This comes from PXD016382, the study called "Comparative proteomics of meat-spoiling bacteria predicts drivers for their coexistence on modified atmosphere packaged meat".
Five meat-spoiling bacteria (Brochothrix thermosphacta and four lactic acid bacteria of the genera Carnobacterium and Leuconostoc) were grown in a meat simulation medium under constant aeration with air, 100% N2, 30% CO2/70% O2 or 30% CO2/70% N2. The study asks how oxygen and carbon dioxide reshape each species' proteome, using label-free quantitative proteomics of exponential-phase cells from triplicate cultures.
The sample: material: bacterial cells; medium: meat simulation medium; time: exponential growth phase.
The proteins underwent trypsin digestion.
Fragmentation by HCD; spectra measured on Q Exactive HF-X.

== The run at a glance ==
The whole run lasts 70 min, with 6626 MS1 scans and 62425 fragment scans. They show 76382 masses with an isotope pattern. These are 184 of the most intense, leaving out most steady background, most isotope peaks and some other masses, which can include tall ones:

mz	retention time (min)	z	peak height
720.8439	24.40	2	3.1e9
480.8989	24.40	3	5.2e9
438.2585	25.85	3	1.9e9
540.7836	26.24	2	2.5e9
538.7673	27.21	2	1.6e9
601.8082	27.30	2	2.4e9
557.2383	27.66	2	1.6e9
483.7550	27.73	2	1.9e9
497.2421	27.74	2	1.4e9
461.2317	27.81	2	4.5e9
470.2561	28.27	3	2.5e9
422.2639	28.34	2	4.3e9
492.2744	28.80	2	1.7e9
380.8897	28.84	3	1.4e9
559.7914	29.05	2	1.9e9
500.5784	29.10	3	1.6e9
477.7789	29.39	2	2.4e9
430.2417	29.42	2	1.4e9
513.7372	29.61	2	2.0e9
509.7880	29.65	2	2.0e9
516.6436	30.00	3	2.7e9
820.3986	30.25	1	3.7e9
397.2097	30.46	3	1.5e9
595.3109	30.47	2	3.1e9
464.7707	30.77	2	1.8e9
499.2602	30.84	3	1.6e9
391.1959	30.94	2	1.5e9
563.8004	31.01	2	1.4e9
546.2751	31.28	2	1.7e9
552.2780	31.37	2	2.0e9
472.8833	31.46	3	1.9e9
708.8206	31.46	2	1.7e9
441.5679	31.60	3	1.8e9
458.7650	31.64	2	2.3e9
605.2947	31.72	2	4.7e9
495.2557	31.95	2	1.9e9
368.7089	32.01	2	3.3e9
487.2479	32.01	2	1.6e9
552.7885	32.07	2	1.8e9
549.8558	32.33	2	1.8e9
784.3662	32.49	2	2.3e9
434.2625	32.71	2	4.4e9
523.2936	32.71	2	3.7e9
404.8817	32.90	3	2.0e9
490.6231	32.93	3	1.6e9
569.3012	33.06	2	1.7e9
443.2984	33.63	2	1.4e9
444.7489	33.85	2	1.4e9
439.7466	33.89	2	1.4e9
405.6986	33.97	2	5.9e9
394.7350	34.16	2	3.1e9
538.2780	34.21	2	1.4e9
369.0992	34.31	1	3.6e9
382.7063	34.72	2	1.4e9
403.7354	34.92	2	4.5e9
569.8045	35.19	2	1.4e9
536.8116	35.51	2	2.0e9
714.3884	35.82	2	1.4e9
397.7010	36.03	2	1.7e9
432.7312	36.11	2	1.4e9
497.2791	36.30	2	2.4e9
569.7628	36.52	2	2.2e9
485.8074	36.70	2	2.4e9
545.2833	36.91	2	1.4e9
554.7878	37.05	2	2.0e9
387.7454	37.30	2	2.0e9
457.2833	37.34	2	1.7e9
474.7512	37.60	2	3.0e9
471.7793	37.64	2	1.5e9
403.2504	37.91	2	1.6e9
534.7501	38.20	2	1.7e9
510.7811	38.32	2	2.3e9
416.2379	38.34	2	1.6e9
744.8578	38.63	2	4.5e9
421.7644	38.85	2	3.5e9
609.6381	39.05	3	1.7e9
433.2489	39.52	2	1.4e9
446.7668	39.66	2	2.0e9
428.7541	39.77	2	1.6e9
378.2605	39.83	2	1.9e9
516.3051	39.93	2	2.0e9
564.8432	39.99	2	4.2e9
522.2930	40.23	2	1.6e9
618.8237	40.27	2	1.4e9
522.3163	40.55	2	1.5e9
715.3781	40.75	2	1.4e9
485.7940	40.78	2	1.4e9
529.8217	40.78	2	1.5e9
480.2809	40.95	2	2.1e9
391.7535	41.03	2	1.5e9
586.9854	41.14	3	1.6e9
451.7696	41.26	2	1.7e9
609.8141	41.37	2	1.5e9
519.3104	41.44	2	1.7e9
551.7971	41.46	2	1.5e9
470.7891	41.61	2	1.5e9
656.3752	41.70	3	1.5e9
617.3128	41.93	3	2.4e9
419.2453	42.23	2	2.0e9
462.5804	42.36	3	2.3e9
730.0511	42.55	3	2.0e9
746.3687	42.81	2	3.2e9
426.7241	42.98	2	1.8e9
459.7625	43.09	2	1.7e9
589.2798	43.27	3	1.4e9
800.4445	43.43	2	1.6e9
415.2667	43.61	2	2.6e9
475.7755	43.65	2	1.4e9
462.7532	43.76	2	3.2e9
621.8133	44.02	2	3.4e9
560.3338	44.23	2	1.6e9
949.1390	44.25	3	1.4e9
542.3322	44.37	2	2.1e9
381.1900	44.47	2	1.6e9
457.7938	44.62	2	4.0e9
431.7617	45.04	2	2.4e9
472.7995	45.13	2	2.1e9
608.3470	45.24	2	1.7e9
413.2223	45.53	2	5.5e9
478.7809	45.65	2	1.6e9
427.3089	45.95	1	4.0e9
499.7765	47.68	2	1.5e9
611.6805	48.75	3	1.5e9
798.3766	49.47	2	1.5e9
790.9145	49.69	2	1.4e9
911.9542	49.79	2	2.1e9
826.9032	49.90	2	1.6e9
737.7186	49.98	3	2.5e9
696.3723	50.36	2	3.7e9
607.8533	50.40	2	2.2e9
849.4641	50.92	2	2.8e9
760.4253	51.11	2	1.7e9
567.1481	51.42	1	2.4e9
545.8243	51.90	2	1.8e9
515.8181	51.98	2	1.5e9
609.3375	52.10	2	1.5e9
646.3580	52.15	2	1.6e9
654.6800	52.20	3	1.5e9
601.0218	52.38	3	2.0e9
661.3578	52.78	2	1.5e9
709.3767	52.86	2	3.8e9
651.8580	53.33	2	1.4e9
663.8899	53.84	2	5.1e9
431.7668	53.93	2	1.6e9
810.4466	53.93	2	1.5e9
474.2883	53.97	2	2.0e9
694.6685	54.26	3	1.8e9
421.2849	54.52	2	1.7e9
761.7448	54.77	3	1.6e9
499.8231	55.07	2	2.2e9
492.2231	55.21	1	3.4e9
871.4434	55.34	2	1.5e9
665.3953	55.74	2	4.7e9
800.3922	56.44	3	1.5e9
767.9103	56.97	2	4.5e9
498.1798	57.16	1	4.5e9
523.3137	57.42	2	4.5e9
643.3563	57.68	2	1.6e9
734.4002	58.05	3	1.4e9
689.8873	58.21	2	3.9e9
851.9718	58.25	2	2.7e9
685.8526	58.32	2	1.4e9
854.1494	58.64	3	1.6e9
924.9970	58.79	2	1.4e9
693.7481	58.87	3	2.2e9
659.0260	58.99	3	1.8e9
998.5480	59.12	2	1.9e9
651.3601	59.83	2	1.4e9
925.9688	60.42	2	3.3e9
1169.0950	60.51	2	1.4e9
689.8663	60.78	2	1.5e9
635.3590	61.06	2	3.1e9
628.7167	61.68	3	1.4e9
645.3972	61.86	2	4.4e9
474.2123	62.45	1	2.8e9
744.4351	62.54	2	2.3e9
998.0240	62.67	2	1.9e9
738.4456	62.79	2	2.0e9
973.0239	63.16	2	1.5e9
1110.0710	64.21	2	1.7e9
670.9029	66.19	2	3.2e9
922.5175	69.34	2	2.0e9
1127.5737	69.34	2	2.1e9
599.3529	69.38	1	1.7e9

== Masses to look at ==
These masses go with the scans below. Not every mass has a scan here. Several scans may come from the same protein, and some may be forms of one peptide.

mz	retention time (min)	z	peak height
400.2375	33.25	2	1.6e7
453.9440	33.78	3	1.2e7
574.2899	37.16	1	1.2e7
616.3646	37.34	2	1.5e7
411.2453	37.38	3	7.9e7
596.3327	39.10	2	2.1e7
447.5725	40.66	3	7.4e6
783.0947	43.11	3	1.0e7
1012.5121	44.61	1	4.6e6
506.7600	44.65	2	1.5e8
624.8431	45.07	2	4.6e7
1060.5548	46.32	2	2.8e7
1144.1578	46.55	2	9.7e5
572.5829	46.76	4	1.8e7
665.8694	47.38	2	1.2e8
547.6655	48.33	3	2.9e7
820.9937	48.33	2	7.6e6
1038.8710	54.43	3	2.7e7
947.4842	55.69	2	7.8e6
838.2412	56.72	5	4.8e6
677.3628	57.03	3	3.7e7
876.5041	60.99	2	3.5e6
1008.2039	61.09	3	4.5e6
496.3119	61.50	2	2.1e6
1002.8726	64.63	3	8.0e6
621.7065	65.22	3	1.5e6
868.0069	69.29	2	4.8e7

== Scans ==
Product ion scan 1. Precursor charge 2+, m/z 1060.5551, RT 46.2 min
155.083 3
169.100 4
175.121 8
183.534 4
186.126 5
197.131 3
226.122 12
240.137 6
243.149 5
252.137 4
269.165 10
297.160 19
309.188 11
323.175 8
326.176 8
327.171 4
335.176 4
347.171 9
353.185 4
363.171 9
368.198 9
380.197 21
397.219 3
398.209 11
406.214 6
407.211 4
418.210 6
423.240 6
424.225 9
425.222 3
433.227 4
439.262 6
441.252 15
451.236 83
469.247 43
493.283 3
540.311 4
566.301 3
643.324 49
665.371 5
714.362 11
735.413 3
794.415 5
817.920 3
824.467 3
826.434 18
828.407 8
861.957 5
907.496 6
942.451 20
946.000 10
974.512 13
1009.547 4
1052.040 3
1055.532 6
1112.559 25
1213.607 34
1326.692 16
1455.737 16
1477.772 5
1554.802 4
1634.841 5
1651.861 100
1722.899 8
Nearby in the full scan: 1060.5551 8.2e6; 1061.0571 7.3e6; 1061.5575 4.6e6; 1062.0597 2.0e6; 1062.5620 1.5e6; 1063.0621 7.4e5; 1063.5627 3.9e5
Fragment assignments: y_16 (1651.861); b_6-H2O (451.236); y_6 (643.324); b_6 (469.247); y_12 (1213.607); y_11 (1112.559); b_5-H2O (380.197); y_9 (942.451); int APQ (297.160); y_16²⁺ (826.434); y_13 (1326.692); y_14 (1455.737); a_6 (441.252); y_20²⁺ (974.512); int PQ (226.122); b_5 (398.209); y_7 (714.362); y_19²⁺ (946.000); int APQA (368.198); y_3 (347.171); int PVE (326.176); y_1 (175.121); y_8 (828.407); y_17 (1722.899); int PAA (240.137); int PVEI (439.262); y_10 (1055.532); b_10 (907.496); y_4 (418.210); y_17²⁺ (861.957); b_8 (665.371); b_16 (1477.772); y_16-NH3 (1634.841); b_9 (794.415); y_15 (1554.802); int PVEIT (540.311); b_4 (327.171); int PA (169.100); precursor-NH3²⁺ (1052.040); b_2-H2O (155.083); y_16-NH3²⁺ (817.920); b_7 (566.301); int PV (197.131)
Top hit: TAGPAAPVEITGLNNAPQAGDR
Confidence: 0.99

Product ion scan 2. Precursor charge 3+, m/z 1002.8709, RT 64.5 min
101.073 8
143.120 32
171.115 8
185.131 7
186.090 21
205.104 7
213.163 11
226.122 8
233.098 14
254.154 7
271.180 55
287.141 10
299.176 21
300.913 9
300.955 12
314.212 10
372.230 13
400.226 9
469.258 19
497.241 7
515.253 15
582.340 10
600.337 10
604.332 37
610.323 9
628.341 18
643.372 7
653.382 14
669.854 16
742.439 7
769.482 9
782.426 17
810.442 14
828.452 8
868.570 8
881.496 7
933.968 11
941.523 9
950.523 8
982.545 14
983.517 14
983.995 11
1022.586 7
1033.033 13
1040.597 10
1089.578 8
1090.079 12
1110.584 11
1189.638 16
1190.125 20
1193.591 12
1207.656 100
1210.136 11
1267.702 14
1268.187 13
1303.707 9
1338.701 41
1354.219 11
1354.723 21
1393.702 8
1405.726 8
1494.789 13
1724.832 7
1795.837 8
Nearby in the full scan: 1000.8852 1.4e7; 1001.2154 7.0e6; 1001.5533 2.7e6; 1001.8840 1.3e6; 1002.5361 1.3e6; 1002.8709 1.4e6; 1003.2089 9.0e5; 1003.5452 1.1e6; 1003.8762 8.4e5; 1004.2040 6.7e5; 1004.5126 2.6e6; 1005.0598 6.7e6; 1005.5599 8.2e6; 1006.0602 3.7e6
Fragment assignments: y_11 (1207.656); a_4 (271.180); y_12 (1338.701); y_11²⁺ (604.332); int GI-CO (143.120); b_4 (299.176); y_26²⁺ 13C (1354.723); b_3 (186.090); y_4 (469.258); b_7 (628.341); y_7 (782.426); y_12²⁺ (669.854); y_23²⁺ (1189.638); b_6 (515.253); y_6 (653.382); y_9 (982.545); b_9-H2O (810.442); y_20²⁺ (1033.033); a_5 (372.230); y_14 (1494.789); y_21²⁺ 13C (1090.079); y_18²⁺ (933.968); y_26²⁺ (1354.219); int VL (213.163); y_5 (582.340); int ITV (314.212); b_7-H2O (610.323); b_5 (400.226); y_25²⁺ (1303.707); int PQ (226.122); b_9 (828.452); int GI (171.115); a_2 (101.073); y_21²⁺ (1089.578); b_6-H2O (497.241); y_16 (1724.832); y_8 (881.496); int AI (185.131)
Top hit: GAGITDITVLVVAADDGVMPQTVEAINHAK picked at isotope +1
Confidence: 0.99

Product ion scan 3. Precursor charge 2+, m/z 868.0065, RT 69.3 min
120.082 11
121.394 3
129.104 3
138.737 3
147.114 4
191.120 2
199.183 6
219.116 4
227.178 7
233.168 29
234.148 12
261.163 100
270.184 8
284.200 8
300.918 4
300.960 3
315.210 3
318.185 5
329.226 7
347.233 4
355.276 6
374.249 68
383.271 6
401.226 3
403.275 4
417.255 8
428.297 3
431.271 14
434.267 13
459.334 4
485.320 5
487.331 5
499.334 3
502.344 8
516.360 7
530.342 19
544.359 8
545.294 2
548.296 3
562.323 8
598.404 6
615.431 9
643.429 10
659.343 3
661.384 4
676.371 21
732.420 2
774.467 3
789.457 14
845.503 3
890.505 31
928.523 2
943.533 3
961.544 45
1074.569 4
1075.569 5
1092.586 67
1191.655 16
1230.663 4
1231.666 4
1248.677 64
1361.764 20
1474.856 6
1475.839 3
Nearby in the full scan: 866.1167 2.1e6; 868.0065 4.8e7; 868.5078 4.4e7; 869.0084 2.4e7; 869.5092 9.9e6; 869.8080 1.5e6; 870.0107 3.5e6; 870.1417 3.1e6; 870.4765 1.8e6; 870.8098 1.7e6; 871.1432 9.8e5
Fragment assignments: b_2 (261.163); b_3 (374.249); y_10 (1092.586); y_12 (1248.677); y_9 (961.544); y_8 (890.505); a_2 (233.168); y_6 (676.371); y_13 (1361.764); y_11 (1191.655); int FLLG (431.271); y_7 (789.457); y_4 (434.267); y_2 (234.148); imm. F (120.082); b_6 (643.429); a_6 (615.431); b_5 (544.359); int LGV (270.184); y_5 (562.323); int LLG (284.200); a_5 (516.360); int LL (227.178); y_3-H2O (329.226); int LLGV (383.271); y_14 (1474.856); int LL-CO (199.183); y_10-NH3 (1075.569); b_4 (487.331); y_10-H2O (1074.569); y_12-H2O 13C (1231.666); y_3 (347.233); y_1 (147.114); y_12-H2O (1230.663); y_1-H2O (129.104); y_9-H2O (943.533); y_6-NH3 (659.343); b_7 (774.467); int LGVM (401.226); b_8 (845.503); y_5-NH3 (545.294)
Top hit: LFLLGVMATLNQSLSK
Confidence: 0.99

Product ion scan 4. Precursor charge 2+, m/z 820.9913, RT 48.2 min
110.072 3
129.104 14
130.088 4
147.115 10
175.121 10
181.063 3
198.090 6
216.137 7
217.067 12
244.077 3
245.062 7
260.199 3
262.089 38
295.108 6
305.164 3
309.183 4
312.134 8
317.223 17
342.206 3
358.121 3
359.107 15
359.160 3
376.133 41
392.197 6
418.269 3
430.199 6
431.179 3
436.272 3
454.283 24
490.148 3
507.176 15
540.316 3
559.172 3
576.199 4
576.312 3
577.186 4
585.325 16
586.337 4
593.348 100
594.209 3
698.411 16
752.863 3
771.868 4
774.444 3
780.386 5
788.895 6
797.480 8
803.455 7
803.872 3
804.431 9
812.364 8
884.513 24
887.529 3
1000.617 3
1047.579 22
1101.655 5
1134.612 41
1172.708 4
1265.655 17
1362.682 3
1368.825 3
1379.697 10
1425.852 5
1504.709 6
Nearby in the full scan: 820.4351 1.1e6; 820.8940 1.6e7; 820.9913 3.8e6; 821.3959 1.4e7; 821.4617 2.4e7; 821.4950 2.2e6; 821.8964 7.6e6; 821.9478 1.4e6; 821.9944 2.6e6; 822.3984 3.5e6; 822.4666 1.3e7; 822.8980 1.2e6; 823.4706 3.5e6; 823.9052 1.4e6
Fragment assignments: y_1-H2O (129.104); y_1 (147.115); b_2 (216.137); y_14 (1425.852); y_10 (1101.655); y_11 (1172.708); y_1-NH3 (130.088); y_2 (260.199); y_9 (1000.617); y_8 (887.529); b_6 (540.316); y_7 (774.444); y_13 (1368.825); y_4 (418.269)
Top hit: SKGPVATLLVQEGTLK
Confidence: 0.90
Probably mixed in: M(+15.99)NNMSYSVLMHGLK [z=2] - b_2 (262.089); y_3 (317.223); b_3 (376.133); y_4 (454.283); b_4 (507.176); y_5 (585.325); b_5 (594.209); y_6 (698.411); y_7 (797.480); y_8 (884.513); y_9 (1047.579); y_10 (1134.612); y_11 (1265.655); y_12 (1379.697)

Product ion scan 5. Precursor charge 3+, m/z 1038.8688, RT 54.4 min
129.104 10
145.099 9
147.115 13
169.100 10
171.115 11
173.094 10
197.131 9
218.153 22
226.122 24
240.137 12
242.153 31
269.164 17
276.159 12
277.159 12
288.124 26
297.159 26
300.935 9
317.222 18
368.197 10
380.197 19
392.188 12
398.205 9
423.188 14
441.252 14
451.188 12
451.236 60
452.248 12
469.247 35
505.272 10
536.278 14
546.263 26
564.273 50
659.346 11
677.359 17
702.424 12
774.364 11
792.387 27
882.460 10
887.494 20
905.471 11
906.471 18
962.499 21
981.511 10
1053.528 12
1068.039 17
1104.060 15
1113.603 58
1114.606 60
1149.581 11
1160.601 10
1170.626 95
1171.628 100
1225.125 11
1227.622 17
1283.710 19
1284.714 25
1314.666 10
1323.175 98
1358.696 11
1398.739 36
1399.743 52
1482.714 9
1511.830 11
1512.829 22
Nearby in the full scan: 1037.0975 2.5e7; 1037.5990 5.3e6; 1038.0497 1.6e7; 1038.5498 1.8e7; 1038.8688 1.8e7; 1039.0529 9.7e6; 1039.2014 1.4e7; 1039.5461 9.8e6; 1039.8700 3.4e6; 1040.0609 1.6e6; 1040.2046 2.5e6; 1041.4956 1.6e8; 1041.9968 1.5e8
Fragment assignments: y_24²⁺ (1323.175); b_6-H2O (451.236); b_6 (469.247); int APQ (297.159); int AGP (226.122); b_5-H2O (380.197); y_20²⁺ (1104.060); a_6 (441.252); y_1 (147.115); y_2 (276.159); int PAA (240.137); y_19²⁺ (1053.528); y_22²⁺ (1225.125); y_25²⁺ (1358.696); b_2 (173.094); y_24-NH3²⁺ (1314.666); y_1-H2O (129.104); y_21²⁺ (1160.601); int APQA (368.197); b_5 (398.205); a_2 (145.099)
Top hit: TAGPAAPVEITGLNNAPQAGDRFVVFEDEK picked at isotope +1
Confidence: 0.90

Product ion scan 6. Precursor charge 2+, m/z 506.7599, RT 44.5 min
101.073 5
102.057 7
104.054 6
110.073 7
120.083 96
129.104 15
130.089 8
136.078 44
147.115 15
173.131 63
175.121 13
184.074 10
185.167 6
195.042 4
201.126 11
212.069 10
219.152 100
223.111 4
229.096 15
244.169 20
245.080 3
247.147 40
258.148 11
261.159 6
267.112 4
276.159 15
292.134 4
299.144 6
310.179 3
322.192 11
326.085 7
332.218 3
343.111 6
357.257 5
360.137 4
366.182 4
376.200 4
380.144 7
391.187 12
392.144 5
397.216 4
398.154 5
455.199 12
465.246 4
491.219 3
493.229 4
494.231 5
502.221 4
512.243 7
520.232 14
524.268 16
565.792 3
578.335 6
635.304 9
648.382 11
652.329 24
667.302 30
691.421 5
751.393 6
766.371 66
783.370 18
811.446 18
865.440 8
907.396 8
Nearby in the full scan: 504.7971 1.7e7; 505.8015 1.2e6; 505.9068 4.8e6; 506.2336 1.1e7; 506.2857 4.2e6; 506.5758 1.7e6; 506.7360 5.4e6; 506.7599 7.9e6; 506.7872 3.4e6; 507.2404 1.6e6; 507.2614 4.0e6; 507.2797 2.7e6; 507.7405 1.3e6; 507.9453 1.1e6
Fragment assignments: a_2 (219.152); imm. F (120.083); y_6 (766.371); b_2 (247.147); y_5 (667.302); y_2 (276.159); y_1-H2O (129.104); y_1 (147.115); y_4 (520.232); y_3 (391.187); y_2-H2O (258.148); y_7 (865.440); y_1-NH3 (130.089); imm. E (102.057); y_4-H2O (502.221); int VFED (491.219); int ED (245.080)
Top hit: FVVFEDEK
Confidence: 0.99

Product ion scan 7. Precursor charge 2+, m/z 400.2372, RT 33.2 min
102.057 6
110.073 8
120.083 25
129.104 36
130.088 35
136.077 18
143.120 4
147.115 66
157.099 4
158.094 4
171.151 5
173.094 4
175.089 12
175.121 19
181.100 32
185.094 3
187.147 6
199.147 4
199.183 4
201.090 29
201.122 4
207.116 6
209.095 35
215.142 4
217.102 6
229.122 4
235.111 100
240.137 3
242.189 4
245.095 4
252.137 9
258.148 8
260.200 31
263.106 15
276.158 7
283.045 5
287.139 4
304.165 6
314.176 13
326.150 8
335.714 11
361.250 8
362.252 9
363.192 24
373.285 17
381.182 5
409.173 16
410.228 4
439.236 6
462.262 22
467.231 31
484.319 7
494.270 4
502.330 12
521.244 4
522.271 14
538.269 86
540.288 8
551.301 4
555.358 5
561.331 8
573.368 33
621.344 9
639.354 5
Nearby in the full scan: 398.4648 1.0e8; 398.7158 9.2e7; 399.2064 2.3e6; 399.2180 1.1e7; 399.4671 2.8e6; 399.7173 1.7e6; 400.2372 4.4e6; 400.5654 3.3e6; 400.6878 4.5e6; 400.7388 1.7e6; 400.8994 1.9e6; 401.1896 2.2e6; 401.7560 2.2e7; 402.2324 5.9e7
Fragment assignments: y_1 (147.115); y_1-H2O (129.104); y_1-NH3 (130.088); b_2-H2O (209.095); y_5 (573.368); y_2 (260.200); y_3 (373.285); b_4-H2O (409.173); int AEI (314.176); y_4 (502.330); y_6²⁺ (335.714); y_4-H2O (484.319); a_1 (102.057); y_5-H2O (555.358); y_2-H2O (242.189)
Top hit: EPAEIIK
Confidence: 0.99
Probably mixed in: TSHITVVVSEK [z=3] - y_2 (276.158); b_3 (326.150); y_3 (363.192); b_4 (439.236); y_4 (462.262); b_5 (540.288); y_5 (561.331); b_6 (639.354)

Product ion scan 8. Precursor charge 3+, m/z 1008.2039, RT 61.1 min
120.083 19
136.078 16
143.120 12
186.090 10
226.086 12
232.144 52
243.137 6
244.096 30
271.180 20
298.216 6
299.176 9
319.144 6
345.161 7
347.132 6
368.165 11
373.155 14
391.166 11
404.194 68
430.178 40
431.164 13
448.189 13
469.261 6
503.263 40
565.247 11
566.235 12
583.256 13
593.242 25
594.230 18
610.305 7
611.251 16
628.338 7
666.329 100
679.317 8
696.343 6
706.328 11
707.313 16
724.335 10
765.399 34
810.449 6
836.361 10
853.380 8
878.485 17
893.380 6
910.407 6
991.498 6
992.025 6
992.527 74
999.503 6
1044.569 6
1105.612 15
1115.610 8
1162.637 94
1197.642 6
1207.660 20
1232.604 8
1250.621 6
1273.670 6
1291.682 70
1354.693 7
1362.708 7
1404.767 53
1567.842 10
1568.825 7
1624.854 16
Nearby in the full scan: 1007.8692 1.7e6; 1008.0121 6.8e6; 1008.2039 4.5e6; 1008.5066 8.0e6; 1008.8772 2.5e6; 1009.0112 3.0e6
Fragment assignments: y_7-NH3 (765.399); y_11 (1207.660); a_4 (271.180); b_3 (186.090); b_4 (299.176); b_17 (1568.825); b_7 (628.338); y_12 (1354.693); y_4 (469.261); y_19²⁺ (991.498); y_23²⁺ (1197.642); b_9-H2O (810.449)
Top hit: GAGITDITVLVVAADDGVM(+15.99)PQTVEAINHAK picked at isotope +1
Confidence: 0.90

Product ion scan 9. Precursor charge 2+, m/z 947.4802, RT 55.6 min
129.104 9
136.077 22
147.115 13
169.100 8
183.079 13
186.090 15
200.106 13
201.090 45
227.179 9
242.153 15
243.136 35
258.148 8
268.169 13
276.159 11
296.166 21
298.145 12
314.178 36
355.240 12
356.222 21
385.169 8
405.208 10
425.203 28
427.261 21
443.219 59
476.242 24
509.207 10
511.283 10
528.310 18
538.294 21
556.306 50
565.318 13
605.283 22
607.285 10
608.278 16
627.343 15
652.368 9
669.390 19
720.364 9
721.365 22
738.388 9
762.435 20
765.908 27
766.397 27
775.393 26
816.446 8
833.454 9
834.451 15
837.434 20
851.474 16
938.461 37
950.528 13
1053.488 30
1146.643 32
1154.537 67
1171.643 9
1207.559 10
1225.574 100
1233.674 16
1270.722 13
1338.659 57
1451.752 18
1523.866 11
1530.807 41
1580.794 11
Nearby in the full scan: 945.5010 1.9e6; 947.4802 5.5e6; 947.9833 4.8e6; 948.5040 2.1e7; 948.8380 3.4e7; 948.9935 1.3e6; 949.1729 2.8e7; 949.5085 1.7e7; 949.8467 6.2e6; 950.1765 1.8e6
Fragment assignments: y_11 (1225.574); y_10 (1154.537); b_4 (443.219); y_12 (1338.659); b_5 (556.306); b_2 (201.090); y_8 (938.461); b_3 (314.178); int IE (243.136); y_9 (1053.488); y_7 (775.393); y_4 (476.242); y_5 (605.283); imm. Y (136.077); int IEL (356.222); int AIEL (427.261); b_5-H2O (538.294); b_3-H2O (296.166); b_6 (669.390); y_13 (1451.752); a_5 (528.310); y_1 (147.115); b_2-H2O (183.079); y_14 (1580.794); y_2 (276.159); y_11-H2O (1207.559); int LL (227.179); y_1-H2O (129.104); y_2-H2O (258.148)
Top hit: EAIELLATDYGIEAEEK
Confidence: 0.99

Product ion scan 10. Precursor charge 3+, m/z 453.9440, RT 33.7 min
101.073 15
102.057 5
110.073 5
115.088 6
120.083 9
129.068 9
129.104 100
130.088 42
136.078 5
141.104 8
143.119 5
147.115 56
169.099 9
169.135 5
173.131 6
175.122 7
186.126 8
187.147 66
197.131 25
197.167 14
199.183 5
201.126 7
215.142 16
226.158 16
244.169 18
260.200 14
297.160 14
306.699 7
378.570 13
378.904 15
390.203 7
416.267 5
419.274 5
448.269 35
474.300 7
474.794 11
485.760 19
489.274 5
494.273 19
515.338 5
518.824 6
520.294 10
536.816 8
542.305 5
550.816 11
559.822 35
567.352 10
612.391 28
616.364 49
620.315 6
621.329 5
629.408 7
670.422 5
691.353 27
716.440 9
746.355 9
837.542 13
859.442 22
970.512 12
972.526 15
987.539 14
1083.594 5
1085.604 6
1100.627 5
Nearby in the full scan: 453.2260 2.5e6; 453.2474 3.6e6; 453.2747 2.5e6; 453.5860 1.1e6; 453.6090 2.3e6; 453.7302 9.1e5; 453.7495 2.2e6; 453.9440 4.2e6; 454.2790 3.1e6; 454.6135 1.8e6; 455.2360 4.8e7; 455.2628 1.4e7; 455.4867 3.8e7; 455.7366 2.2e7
Fragment assignments: y_1-H2O (129.104); y_3²⁺ (187.147); y_1 (147.115); y_10²⁺ (616.364); y_1-NH3 (130.088); y_9²⁺ (559.822); precursor-NH3³⁺ (448.269); b_8²⁺ (494.273); b_8-NH3²⁺ (485.760); b_8 (987.539); y_2 (260.200); b_8-NH3 (970.512); b_9²⁺ (550.816); int PA (169.099); int PA-CO (141.104); b_9 (1100.627); imm. Y (136.078); b_9-NH3²⁺ (542.305); imm. E (102.057); y_6 (670.422); b_9-NH3 (1083.594)
Top hit: KIYREPAEIIK
Confidence: 0.99
Probably mixed in: TLAMVNEK [z=2] - b_2 (215.142); y_3 (390.203); y_4 (489.274); y_5 (620.315); y_6 (691.353)

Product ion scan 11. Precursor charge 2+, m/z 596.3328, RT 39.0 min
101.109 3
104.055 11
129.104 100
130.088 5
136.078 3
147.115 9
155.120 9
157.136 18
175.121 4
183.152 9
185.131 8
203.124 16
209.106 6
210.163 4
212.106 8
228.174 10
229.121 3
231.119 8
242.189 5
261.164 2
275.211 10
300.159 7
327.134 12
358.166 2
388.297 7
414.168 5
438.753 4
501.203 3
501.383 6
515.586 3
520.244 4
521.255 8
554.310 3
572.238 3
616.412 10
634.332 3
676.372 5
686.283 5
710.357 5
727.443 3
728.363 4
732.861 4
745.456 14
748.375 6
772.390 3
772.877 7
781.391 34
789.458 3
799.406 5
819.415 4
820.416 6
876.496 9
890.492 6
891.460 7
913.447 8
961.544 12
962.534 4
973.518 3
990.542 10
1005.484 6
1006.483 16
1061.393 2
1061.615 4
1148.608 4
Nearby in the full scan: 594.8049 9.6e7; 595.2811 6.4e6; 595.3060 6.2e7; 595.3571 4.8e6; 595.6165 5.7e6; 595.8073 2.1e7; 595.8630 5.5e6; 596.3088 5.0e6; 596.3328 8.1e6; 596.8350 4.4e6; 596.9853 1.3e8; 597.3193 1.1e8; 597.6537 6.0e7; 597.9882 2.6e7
Compared with scan 3, the neutral mass is about 543.35 Da lighter. Shared peaks include scan 3's y_1, y_6, y_7 and y_9. Shifted by that mass: scan 3's b_7 to 231.119 (b_2 here).
Fragment assignments: y_1-H2O (129.104); a_2 (203.124); y_9 (961.544); imm. M (104.055); y_1 (147.115); b_2 (231.119); y_6 (676.372); y_1-NH3 (130.088); y_7 (789.458); imm. K (101.109)
Top hit: VMATLNQSLSK
Confidence: 0.90

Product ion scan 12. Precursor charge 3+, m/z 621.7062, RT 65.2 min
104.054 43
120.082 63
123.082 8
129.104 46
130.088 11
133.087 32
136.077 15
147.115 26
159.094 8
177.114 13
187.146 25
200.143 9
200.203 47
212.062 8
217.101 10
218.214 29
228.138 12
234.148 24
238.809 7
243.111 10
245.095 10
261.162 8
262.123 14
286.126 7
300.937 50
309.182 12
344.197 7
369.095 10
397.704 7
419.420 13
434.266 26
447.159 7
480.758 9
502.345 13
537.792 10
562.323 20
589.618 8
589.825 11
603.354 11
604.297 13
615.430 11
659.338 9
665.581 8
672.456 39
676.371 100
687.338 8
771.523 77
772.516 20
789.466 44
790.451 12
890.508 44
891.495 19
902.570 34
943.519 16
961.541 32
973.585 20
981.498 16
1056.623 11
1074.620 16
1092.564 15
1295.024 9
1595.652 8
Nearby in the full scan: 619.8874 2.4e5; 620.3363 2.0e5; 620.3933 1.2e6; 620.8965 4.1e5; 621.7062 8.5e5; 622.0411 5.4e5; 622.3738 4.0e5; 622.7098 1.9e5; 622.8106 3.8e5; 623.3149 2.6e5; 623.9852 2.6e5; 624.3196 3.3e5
Against scan 3, this peptide measures about 128.10 Da heavier. Recurring here: that scan's y_1, y_2, y_4, y_5, y_6, y_8 and y_9. Shifted by that mass: that scan's b_3 to 502.345 (b_4 here), b_4 to 615.430 (b_5 here), b_5 to 672.456 (b_6 here), b_6 to 771.523 (b_7 here), b_7 to 902.570 (b_8 here).
Fragment assignments: y_6 (676.371); b_7 (771.523); imm. F (120.082); y_1-H2O (129.104); y_8 (890.508); imm. M (104.054); b_6 (672.456); b_8 (902.570); y_9 (961.541); y_4 (434.266); y_1 (147.115); y_2 (234.148); y_5 (562.323); b_4 (502.345); int LN (228.138); b_5 (615.430); y_1-NH3 (130.088); y_10-H2O²⁺ (537.792); int NQ (243.111); int LN-CO (200.143); y_6-NH3 (659.338); int LF (261.162)
Top hit: KLFLLGVMATLNQSLSK
Confidence: 0.99

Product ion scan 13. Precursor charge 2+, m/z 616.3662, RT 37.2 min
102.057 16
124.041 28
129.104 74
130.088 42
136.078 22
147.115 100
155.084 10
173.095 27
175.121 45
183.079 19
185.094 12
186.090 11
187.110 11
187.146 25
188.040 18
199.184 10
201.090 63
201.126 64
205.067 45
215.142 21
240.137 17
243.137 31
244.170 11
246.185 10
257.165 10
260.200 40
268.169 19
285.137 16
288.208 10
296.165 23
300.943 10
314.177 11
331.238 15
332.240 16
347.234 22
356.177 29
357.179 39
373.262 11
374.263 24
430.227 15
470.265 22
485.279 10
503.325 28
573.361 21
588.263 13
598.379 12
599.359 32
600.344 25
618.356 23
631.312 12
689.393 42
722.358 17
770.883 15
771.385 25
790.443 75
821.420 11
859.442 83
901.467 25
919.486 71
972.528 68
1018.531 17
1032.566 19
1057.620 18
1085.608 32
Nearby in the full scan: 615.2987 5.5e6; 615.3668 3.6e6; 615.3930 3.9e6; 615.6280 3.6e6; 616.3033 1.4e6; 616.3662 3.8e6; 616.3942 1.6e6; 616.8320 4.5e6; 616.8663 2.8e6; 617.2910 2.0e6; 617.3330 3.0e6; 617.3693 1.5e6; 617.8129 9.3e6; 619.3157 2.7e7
Against scan 10, the neutral mass is about 128.09 Da lighter. Recurring here: scan 10's y_1 and y_2. Shifted by that mass, divided by the ion's charge: scan 10's b_8 to 859.442 (b_7 here), b_8²⁺ to 430.227 (b_7²⁺ here), b_9 to 972.528 (b_8 here).
Fragment assignments: y_1 (147.115); b_7 (859.442); y_1-H2O (129.104); b_8 (972.528); y_1-NH3 (130.088); y_2 (260.200); b_9 (1085.608); imm. Y (136.078); a_9 (1057.620); imm. E (102.057); b_7²⁺ (430.227)
Top hit: IYREPAEIIK
Confidence: 0.90
Probably mixed in: EAIETADGVTVK [z=2] - b_2 (201.090); y_2 (246.185); b_3 (314.177); y_3 (347.234); y_5 (503.325); y_6 (618.356); y_7 (689.393); y_8 (790.443); y_9 (919.486); y_10 (1032.566)

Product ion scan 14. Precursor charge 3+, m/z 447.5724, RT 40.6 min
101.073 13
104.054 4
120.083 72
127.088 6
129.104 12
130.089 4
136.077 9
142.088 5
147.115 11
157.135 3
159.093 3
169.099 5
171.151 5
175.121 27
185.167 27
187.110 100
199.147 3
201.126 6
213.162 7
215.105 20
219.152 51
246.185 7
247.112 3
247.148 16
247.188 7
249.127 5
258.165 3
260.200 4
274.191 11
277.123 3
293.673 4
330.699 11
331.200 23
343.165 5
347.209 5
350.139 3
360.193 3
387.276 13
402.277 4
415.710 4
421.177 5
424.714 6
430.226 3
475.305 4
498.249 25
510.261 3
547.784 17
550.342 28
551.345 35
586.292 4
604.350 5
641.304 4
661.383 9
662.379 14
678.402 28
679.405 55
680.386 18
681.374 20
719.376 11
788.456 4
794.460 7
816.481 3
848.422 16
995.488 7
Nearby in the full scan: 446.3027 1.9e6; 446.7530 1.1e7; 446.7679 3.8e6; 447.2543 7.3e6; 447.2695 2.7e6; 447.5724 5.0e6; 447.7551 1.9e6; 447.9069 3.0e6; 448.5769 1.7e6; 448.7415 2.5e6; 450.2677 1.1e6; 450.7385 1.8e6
Compared with scan 6, this peptide measures about 328.19 Da heavier. Recurring here: scan 6's b_2. Moved by the same mass: that scan's y_1 to 475.305 (y_4 here), y_2 to 604.350 (y_5 here), y_3 to 719.376 (y_6 here), y_4 to 848.422 (y_7 here), y_5 to 995.488 (y_8 here).
Fragment assignments: imm. F (120.083); a_2 (219.152); y_1 (175.121); y_8²⁺ (498.249); y_9²⁺ (547.784); b_2 (247.148); y_7 (848.422); y_6 (719.376); y_8 (995.488); y_7²⁺ (424.714); y_5 (604.350); y_3 (347.209); y_4 (475.305); y_7-H2O²⁺ (415.710); y_5-H2O²⁺ (293.673); y_6²⁺ (360.193)
Top hit: FVVFEDEKTAR
Confidence: 0.99

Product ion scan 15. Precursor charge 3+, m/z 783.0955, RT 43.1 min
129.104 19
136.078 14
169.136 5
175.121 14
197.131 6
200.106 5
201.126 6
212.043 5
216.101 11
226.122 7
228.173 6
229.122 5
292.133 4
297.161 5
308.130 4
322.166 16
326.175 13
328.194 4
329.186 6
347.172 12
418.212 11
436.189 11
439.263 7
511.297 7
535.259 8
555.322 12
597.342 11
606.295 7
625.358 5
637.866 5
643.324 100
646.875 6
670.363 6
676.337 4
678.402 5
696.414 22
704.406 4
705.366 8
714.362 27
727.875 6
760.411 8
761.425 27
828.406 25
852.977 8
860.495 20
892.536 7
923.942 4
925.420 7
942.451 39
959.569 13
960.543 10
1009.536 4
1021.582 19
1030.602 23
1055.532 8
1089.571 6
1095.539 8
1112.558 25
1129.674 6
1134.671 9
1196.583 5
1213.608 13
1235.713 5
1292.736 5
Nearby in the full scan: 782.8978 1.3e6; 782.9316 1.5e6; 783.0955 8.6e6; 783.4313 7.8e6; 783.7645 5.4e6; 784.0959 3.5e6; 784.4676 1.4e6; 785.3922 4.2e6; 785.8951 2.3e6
Relative to scan 1, this peptide measures about 227.17 Da heavier. Recurring here: scan 1's y_4, y_6, y_7, y_8, y_9, y_10, y_11 and y_12. Moved by the same mass: that scan's b_6 to 696.414 (b_8 here), b_8 to 892.536 (b_10 here), b_9 to 1021.582 (b_11 here), b_10 to 1134.671 (b_12 here).
Fragment assignments: y_6 (643.324); y_9 (942.451); y_7 (714.362); y_8 (828.406); y_11 (1112.558); b_8 (696.414); b_11 (1021.582); y_6²⁺ (322.166); y_1 (175.121); int PVE (326.175); y_12 (1213.608); y_3 (347.172); y_4 (418.212); b_12 (1134.671); b_18²⁺ (852.977); y_10 (1055.532); y_11-NH3 (1095.539); y_9-NH3 (925.420); int PVEI (439.263); b_10 (892.536); b_11²⁺ (511.297); int PQ (226.122); b_14²⁺ (646.875); int PV (197.131); b_2 (228.173); int VE-CO (201.126); b_13 (1235.713); b_14 (1292.736); int PV-CO (169.136); b_8-H2O (678.402); b_14-H2O²⁺ (637.866); y_12-NH3 (1196.583); int VE (229.122); int APQ (297.161); int QA (200.106)
Top hit: VKTAGPAAPVEITGLNNAPQAGDR
Confidence: 0.99
Probably mixed in: SGYQVAVVGATGAVGTK [z=2] - b_3 (308.130); b_4 (436.189); b_5 (535.259); b_6 (606.295); y_8 (704.406); b_7 (705.366); y_9 (761.425); y_10 (860.495); y_11 (959.569); y_12 (1030.602); y_13 (1129.674)

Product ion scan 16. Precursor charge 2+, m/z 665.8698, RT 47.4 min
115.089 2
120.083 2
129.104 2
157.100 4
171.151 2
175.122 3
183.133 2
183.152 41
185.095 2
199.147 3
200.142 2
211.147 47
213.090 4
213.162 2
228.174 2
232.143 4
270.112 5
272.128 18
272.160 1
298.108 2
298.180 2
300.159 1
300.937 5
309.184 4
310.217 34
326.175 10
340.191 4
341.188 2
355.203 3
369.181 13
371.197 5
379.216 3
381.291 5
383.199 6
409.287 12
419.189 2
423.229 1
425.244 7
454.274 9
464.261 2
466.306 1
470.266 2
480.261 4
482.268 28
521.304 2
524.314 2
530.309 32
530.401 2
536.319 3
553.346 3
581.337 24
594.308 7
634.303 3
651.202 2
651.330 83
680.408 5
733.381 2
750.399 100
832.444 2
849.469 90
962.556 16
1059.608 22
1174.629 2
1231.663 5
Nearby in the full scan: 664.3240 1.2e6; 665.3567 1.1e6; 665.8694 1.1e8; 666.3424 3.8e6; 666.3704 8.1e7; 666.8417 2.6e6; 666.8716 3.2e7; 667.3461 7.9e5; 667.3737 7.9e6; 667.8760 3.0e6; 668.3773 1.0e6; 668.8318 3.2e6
Fragment assignments: y_7 (750.399); y_8 (849.469); y_6 (651.330); int PI (211.147); int PI-CO (183.152); int PIV (310.217); y_10²⁺ (530.309); b_5 (482.268); b_6 (581.337); y_10 (1059.608); b_3 (272.128); y_9 (962.556); b_4 (369.181); int PIVV (409.287); int DPI (326.175); a_5 (454.274); y_5 (594.308); int DPIV (425.244); int GDPI (383.199); int GDP (270.112); b_7 (680.408); y_12 (1231.663); y_2 (232.143); b_2 (157.100); y_4 (480.261); int DP (213.090); y_3 (379.216); int VV (199.147); a_6 (553.346); y_1 (175.122); y_6-NH3 (634.303); y_11 (1174.629); int VV-CO (171.151); int IV (213.162); y_8-NH3 (832.444); int DP-CO (185.095); a_2 (129.104); y_10-H2O²⁺ (521.304); imm. F (120.083); a_4 (341.188); b_5-H2O (464.261); int PIVVG (466.306)
Top hit: VGDPIVVGNTFGR
Confidence: 0.99

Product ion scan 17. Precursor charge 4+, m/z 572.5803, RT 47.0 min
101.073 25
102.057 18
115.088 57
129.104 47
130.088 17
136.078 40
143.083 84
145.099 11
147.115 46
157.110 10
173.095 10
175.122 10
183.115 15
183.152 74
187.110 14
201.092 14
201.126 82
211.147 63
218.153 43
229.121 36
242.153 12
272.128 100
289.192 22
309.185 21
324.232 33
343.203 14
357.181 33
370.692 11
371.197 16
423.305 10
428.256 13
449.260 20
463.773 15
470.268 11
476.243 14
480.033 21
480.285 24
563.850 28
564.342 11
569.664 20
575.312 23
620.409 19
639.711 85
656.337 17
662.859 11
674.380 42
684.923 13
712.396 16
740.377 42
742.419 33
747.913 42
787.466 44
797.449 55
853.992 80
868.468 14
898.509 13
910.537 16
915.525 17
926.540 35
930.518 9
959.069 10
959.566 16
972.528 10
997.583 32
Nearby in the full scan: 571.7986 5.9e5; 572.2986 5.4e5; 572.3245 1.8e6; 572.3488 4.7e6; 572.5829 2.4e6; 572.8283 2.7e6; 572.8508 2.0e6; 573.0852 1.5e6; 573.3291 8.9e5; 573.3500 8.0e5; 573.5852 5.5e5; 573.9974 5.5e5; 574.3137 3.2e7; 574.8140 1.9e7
Fragment assignments: b_3 (272.128); y_18³⁺ (639.711); b_2 (143.083); y_16²⁺ (853.992); a_2 (115.088); y_15²⁺ (797.449); y_14²⁺ (747.913); y_7 (740.377); int PII (324.232); y_16³⁺ (569.664); imm. E (102.057); b_4 (371.197); y_13²⁺ (712.396); y_17²⁺ (910.537); y_18²⁺ 13C (959.566); a_4 (343.203); y_8 (868.468); y_12²⁺ (662.859); y_7²⁺ (370.692); y_1-H2O (157.110); y_1 (175.122); int VPII (423.305); y_18²⁺ (959.069)
Top hit: AAEVPIIVAVNKVDKPGANPER
Confidence: 0.99

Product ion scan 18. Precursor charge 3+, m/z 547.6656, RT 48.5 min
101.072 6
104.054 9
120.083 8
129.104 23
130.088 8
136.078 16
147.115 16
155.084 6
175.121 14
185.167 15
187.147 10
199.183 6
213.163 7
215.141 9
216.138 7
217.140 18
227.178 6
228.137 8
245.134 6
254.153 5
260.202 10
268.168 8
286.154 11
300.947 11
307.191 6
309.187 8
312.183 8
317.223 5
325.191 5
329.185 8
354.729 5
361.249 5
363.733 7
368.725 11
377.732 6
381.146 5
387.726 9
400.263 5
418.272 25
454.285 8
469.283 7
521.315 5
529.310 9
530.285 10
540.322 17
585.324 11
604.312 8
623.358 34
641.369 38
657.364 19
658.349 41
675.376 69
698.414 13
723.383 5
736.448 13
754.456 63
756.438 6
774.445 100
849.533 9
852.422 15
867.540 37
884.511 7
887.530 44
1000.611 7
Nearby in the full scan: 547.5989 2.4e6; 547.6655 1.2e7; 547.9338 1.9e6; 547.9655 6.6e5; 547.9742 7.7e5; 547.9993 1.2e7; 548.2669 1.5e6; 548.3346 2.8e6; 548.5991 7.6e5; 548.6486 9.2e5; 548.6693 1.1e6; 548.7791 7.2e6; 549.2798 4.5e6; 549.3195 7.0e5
The same neutral mass as scan 4, in a different charge state and at about the same time. Shared peaks include scan 4's b_2, b_6, y_1, y_2, y_4, y_7, y_8 and y_9.
Fragment assignments: y_7 (774.445); y_6 (675.376); b_8 (754.456); y_8 (887.530); y_6-NH3 (658.349); b_7 (641.369); b_9 (867.540); b_7-H2O (623.358); y_4 (418.272); y_1-H2O (129.104); y_6-H2O (657.364); b_6 (540.322); y_1 (147.115); int LV-CO (185.167); b_8-H2O (736.448); b_8-H2O²⁺ (368.725); y_2 (260.202); y_5-NH3 (530.285); int TL-CO (187.147); b_9-H2O (849.533); y_7²⁺ (387.726); y_5-H2O (529.310); int TL (215.141); b_7-H2O²⁺ (312.183); y_1-NH3 (130.088); int PVA (268.168); y_6-H2O²⁺ (329.185); int VQ (228.137); b_5 (469.283); b_2 (216.138); y_9 (1000.611); int LV (213.163); int LL-CO (199.183); imm. Q (101.072); y_7-H2O (756.438); int LL (227.178); b_8²⁺ (377.732); int GP (155.084); y_4-H2O (400.263); int GPV (254.153); y_3 (361.249); int GPVA (325.191)
Top hit: SKGPVATLLVQEGTLK
Confidence: 0.99
Probably mixed in: M(+15.99)NNMSYSVLMHGLK [z=3] - y_3 (317.223); y_4 (454.285); y_5 (585.324); y_6 (698.414); y_8 (884.511)

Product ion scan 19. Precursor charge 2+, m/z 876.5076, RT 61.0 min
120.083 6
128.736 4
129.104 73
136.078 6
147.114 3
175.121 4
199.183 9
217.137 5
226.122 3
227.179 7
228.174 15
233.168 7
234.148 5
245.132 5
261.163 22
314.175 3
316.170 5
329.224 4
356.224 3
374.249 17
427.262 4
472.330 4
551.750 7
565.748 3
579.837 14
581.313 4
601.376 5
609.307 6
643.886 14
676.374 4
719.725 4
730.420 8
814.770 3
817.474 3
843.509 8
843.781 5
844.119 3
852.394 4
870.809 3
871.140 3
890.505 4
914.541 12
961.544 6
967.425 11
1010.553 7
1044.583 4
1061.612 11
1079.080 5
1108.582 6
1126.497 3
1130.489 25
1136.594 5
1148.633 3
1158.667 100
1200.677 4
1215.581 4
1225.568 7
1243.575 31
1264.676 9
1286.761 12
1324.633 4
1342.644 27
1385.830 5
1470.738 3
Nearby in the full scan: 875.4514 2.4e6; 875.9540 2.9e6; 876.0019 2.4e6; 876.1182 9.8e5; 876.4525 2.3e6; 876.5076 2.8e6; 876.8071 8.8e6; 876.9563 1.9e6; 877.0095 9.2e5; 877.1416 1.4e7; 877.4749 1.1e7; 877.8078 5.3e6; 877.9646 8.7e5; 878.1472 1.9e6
Fragment assignments: y_1-H2O (129.104); b_2 (261.163); b_3 (374.249); y_12 (1264.676); a_2 (233.168); y_10 (1108.582); y_9 (961.544); imm. F (120.083); y_2 (234.148); y_8 (890.505); y_3-H2O (329.224); y_12-CH4SO (1200.677); y_6 (676.374); y_10-CH4SO (1044.583); y_1 (147.114)
Top hit: LFLLGVM(+15.99)ATLNQSLSK picked at isotope +1
Confidence: 0.99

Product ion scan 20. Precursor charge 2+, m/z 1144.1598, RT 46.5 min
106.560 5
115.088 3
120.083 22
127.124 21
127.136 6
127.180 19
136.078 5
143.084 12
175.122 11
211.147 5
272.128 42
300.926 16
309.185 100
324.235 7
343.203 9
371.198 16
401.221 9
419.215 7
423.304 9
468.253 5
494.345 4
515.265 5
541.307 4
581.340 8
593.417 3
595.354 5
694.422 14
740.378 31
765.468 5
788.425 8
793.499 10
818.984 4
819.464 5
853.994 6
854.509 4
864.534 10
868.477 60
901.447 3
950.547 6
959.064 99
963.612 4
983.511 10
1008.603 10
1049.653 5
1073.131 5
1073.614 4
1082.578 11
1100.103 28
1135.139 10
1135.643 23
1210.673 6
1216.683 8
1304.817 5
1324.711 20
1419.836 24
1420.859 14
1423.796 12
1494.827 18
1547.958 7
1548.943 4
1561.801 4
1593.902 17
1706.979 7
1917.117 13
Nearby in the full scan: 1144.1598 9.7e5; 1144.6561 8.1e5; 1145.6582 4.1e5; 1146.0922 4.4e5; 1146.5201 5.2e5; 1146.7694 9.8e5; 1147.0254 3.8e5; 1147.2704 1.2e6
The same neutral mass as scan 17, at another charge and at about the same time. Shared peaks include scan 17's b_2, b_3, b_4, y_1, y_7, y_8, y_16²⁺ and y_18²⁺.
Fragment assignments: y_18²⁺ (959.064); y_8 (868.477); b_3 (272.128); y_7 (740.378); b_14 (1419.836); precursor-NH3²⁺ (1135.643); y_12 (1324.711); y_14 (1494.827); y_15 (1593.902); b_4 (371.198); b_7 (694.422); y_18 (1917.117); y_13 (1423.796); b_2 (143.084); y_10 (1082.578); y_1 (175.122); y_19²⁺ (1008.603); y_9 (983.511); b_9 (864.534); b_8 (793.499); y_3 (401.221); int VPII (423.304); a_4 (343.203); b_6 (581.340); int PII (324.235); y_16 (1706.979); b_15 (1547.958); y_16²⁺ (853.994); y_18-NH3²⁺ (950.547); y_11 (1210.673); b_5 (468.253); b_13 (1304.817); b_15-H2O²⁺ (765.468); int PI (211.147); y_4 (515.265); y_20²⁺ (1073.131); int PIIVA (494.345); b_10 (963.612); a_2 (115.088)
Top hit: AAEVPIIVAVNKVDKPGANPER
Confidence: 0.99

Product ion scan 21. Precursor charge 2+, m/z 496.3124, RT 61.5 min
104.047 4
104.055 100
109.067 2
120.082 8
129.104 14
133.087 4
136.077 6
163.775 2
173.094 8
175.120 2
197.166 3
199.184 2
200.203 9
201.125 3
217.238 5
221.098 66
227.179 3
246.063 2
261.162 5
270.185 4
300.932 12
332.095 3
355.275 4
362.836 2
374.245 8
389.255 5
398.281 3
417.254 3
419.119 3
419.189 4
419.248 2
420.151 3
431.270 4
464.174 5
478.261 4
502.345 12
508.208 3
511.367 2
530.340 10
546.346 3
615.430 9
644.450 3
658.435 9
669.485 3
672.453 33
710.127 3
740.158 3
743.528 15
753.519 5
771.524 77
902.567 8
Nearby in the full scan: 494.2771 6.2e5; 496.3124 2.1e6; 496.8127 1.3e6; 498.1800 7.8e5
Compared with scan 12, this peptide measures about 871.49 Da lighter. Shared peaks include that scan's b_4, b_5, b_6, b_7 and b_8.
Fragment assignments: imm. M (104.055); b_7 (771.524); y_2 (221.098); b_6 (672.453); a_7 (743.528); b_4 (502.345); b_5 (615.430); imm. F (120.082); b_8 (902.567); int LFL (374.245); int LF (261.162); b_3 (389.255); b_7-H2O (753.519); int LGV (270.185); int FLLG (431.270); int LL (227.179); int LL-CO (199.184)
Top hit: KLFLLGVMA
Confidence: 0.99

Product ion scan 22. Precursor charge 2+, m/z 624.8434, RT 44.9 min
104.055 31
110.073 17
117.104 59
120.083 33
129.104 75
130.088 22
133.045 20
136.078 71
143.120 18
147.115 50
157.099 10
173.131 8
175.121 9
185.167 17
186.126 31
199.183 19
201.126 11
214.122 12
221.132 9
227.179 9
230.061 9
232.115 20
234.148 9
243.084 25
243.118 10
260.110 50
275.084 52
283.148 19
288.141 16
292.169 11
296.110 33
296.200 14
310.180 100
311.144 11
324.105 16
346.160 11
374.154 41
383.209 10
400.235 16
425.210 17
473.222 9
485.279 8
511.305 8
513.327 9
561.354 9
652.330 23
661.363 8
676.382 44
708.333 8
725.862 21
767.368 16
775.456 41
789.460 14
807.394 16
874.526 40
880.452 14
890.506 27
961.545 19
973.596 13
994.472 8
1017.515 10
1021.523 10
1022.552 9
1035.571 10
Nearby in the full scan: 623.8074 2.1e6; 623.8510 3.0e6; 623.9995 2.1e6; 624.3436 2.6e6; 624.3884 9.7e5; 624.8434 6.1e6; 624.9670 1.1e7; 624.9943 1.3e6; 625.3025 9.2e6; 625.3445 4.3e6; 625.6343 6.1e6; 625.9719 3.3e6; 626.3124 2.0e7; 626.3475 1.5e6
Against scan 11, the neutral mass is about 57.02 Da heavier. The peaks in common include that scan's y_1, y_7 and y_9. Moved by the same mass: scan 11's b_2 to 288.141 (b_3 here).
Fragment assignments: a_2 (129.104); y_1 (147.115); imm. M (104.055); y_8 (890.506); y_1-NH3 (130.088); y_9 (961.545); b_3 (288.141); y_7 (789.460); b_2 (157.099); y_2 (234.148)
Top hit: GVMATLNQSLSK
Confidence: 0.90
Probably mixed in: C(+57.02)NVVVYLPQR [z=2] - y_1 (175.121); b_2 (275.084); b_3 (374.154); y_3 (400.235); b_4 (473.222); y_6 (775.456); y_7 (874.526); y_8 (973.596)

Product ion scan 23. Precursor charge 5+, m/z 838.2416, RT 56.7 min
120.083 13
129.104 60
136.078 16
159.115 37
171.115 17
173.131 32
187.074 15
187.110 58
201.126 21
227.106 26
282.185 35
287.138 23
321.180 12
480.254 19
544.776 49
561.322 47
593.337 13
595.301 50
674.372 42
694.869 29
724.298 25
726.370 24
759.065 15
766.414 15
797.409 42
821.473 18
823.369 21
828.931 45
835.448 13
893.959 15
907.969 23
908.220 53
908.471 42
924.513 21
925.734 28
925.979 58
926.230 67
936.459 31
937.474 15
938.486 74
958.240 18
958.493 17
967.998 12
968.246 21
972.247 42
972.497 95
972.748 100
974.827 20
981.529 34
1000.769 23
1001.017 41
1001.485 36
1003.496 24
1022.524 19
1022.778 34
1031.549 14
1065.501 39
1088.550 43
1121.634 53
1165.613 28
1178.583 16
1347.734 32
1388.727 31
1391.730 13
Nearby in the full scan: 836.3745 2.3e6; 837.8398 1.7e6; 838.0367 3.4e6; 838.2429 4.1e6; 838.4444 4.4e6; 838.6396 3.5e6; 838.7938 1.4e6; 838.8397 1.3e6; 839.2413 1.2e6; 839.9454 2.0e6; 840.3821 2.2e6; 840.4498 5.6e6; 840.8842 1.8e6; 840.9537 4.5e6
Fragment assignments: y_17²⁺ (938.486); b_2 (187.110); y_11²⁺ (595.301); y_10²⁺ (544.776); y_10 (1088.550); y_7 (797.409); a_2 (159.115); b_3-H2O (282.185); y_6 (726.370); y_27³⁺ (974.827); y_19-NH3²⁺ (1022.524); imm. Y (136.078); y_21³⁺ (759.065); b_9-H2O (766.414); imm. F (120.083)
Top hit: VSLGEAGGITQHIGAYQIDVDGKPITFLDTPGHAAFTTMR picked at isotope +2
Confidence: 0.60
Close rivals: something unlisted 0.40

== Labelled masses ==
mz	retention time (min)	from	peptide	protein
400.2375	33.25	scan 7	EPAEIIK	infB
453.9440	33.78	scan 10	KIYREPAEIIK	infB
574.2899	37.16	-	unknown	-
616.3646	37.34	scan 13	IYREPAEIIK	infB
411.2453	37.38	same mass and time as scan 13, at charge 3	IYREPAEIIK	infB
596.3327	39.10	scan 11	VMATLNQSLSK	infB
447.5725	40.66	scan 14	FVVFEDEKTAR	infB
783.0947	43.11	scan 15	VKTAGPAAPVEITGLNNAPQAGDR	infB
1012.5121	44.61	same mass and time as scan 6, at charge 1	FVVFEDEK	infB
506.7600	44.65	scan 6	FVVFEDEK	infB
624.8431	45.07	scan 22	GVMATLNQSLSK	infB
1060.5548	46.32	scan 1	TAGPAAPVEITGLNNAPQAGDR	infB
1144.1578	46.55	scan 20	AAEVPIIVAVNKVDKPGANPER	infB
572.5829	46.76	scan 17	AAEVPIIVAVNKVDKPGANPER	infB
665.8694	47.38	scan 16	VGDPIVVGNTFGR	infB
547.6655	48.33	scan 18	SKGPVATLLVQEGTLK	infB
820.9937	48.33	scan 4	SKGPVATLLVQEGTLK	infB
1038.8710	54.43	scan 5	TAGPAAPVEITGLNNAPQAGDRFVVFEDEK picked at isotope +1	infB
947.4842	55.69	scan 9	EAIELLATDYGIEAEEK	infB
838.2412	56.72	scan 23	VSLGEAGGITQHIGAYQIDVDGKPITFLDTPGHAAFTTMR picked at isotope +2 (uncertain)	infB, if the peptide is right
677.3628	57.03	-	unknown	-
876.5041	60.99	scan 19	LFLLGVM(+15.99)ATLNQSLSK picked at isotope +1	infB
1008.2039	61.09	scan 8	GAGITDITVLVVAADDGVM(+15.99)PQTVEAINHAK picked at isotope +1	infB
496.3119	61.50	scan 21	KLFLLGVMA	infB
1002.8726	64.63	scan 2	GAGITDITVLVVAADDGVMPQTVEAINHAK picked at isotope +1	infB
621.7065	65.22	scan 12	KLFLLGVMATLNQSLSK	infB
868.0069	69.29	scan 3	LFLLGVMATLNQSLSK	infB

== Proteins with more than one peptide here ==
- Scans 1, 2, 3, 4, 5, 6, 7, 8, 9, 10, 11, 12, 13, 14, 15, 16, 17, 18, 19, 20, 21 and 22: 18 peptides of Translation initiation factor IF-2 (infB, A0AAW9JZQ6). These scans cover residues 259-303, 395-446, 514-542 and 554-588 of its 825 residues. Scan 23 may belong here too.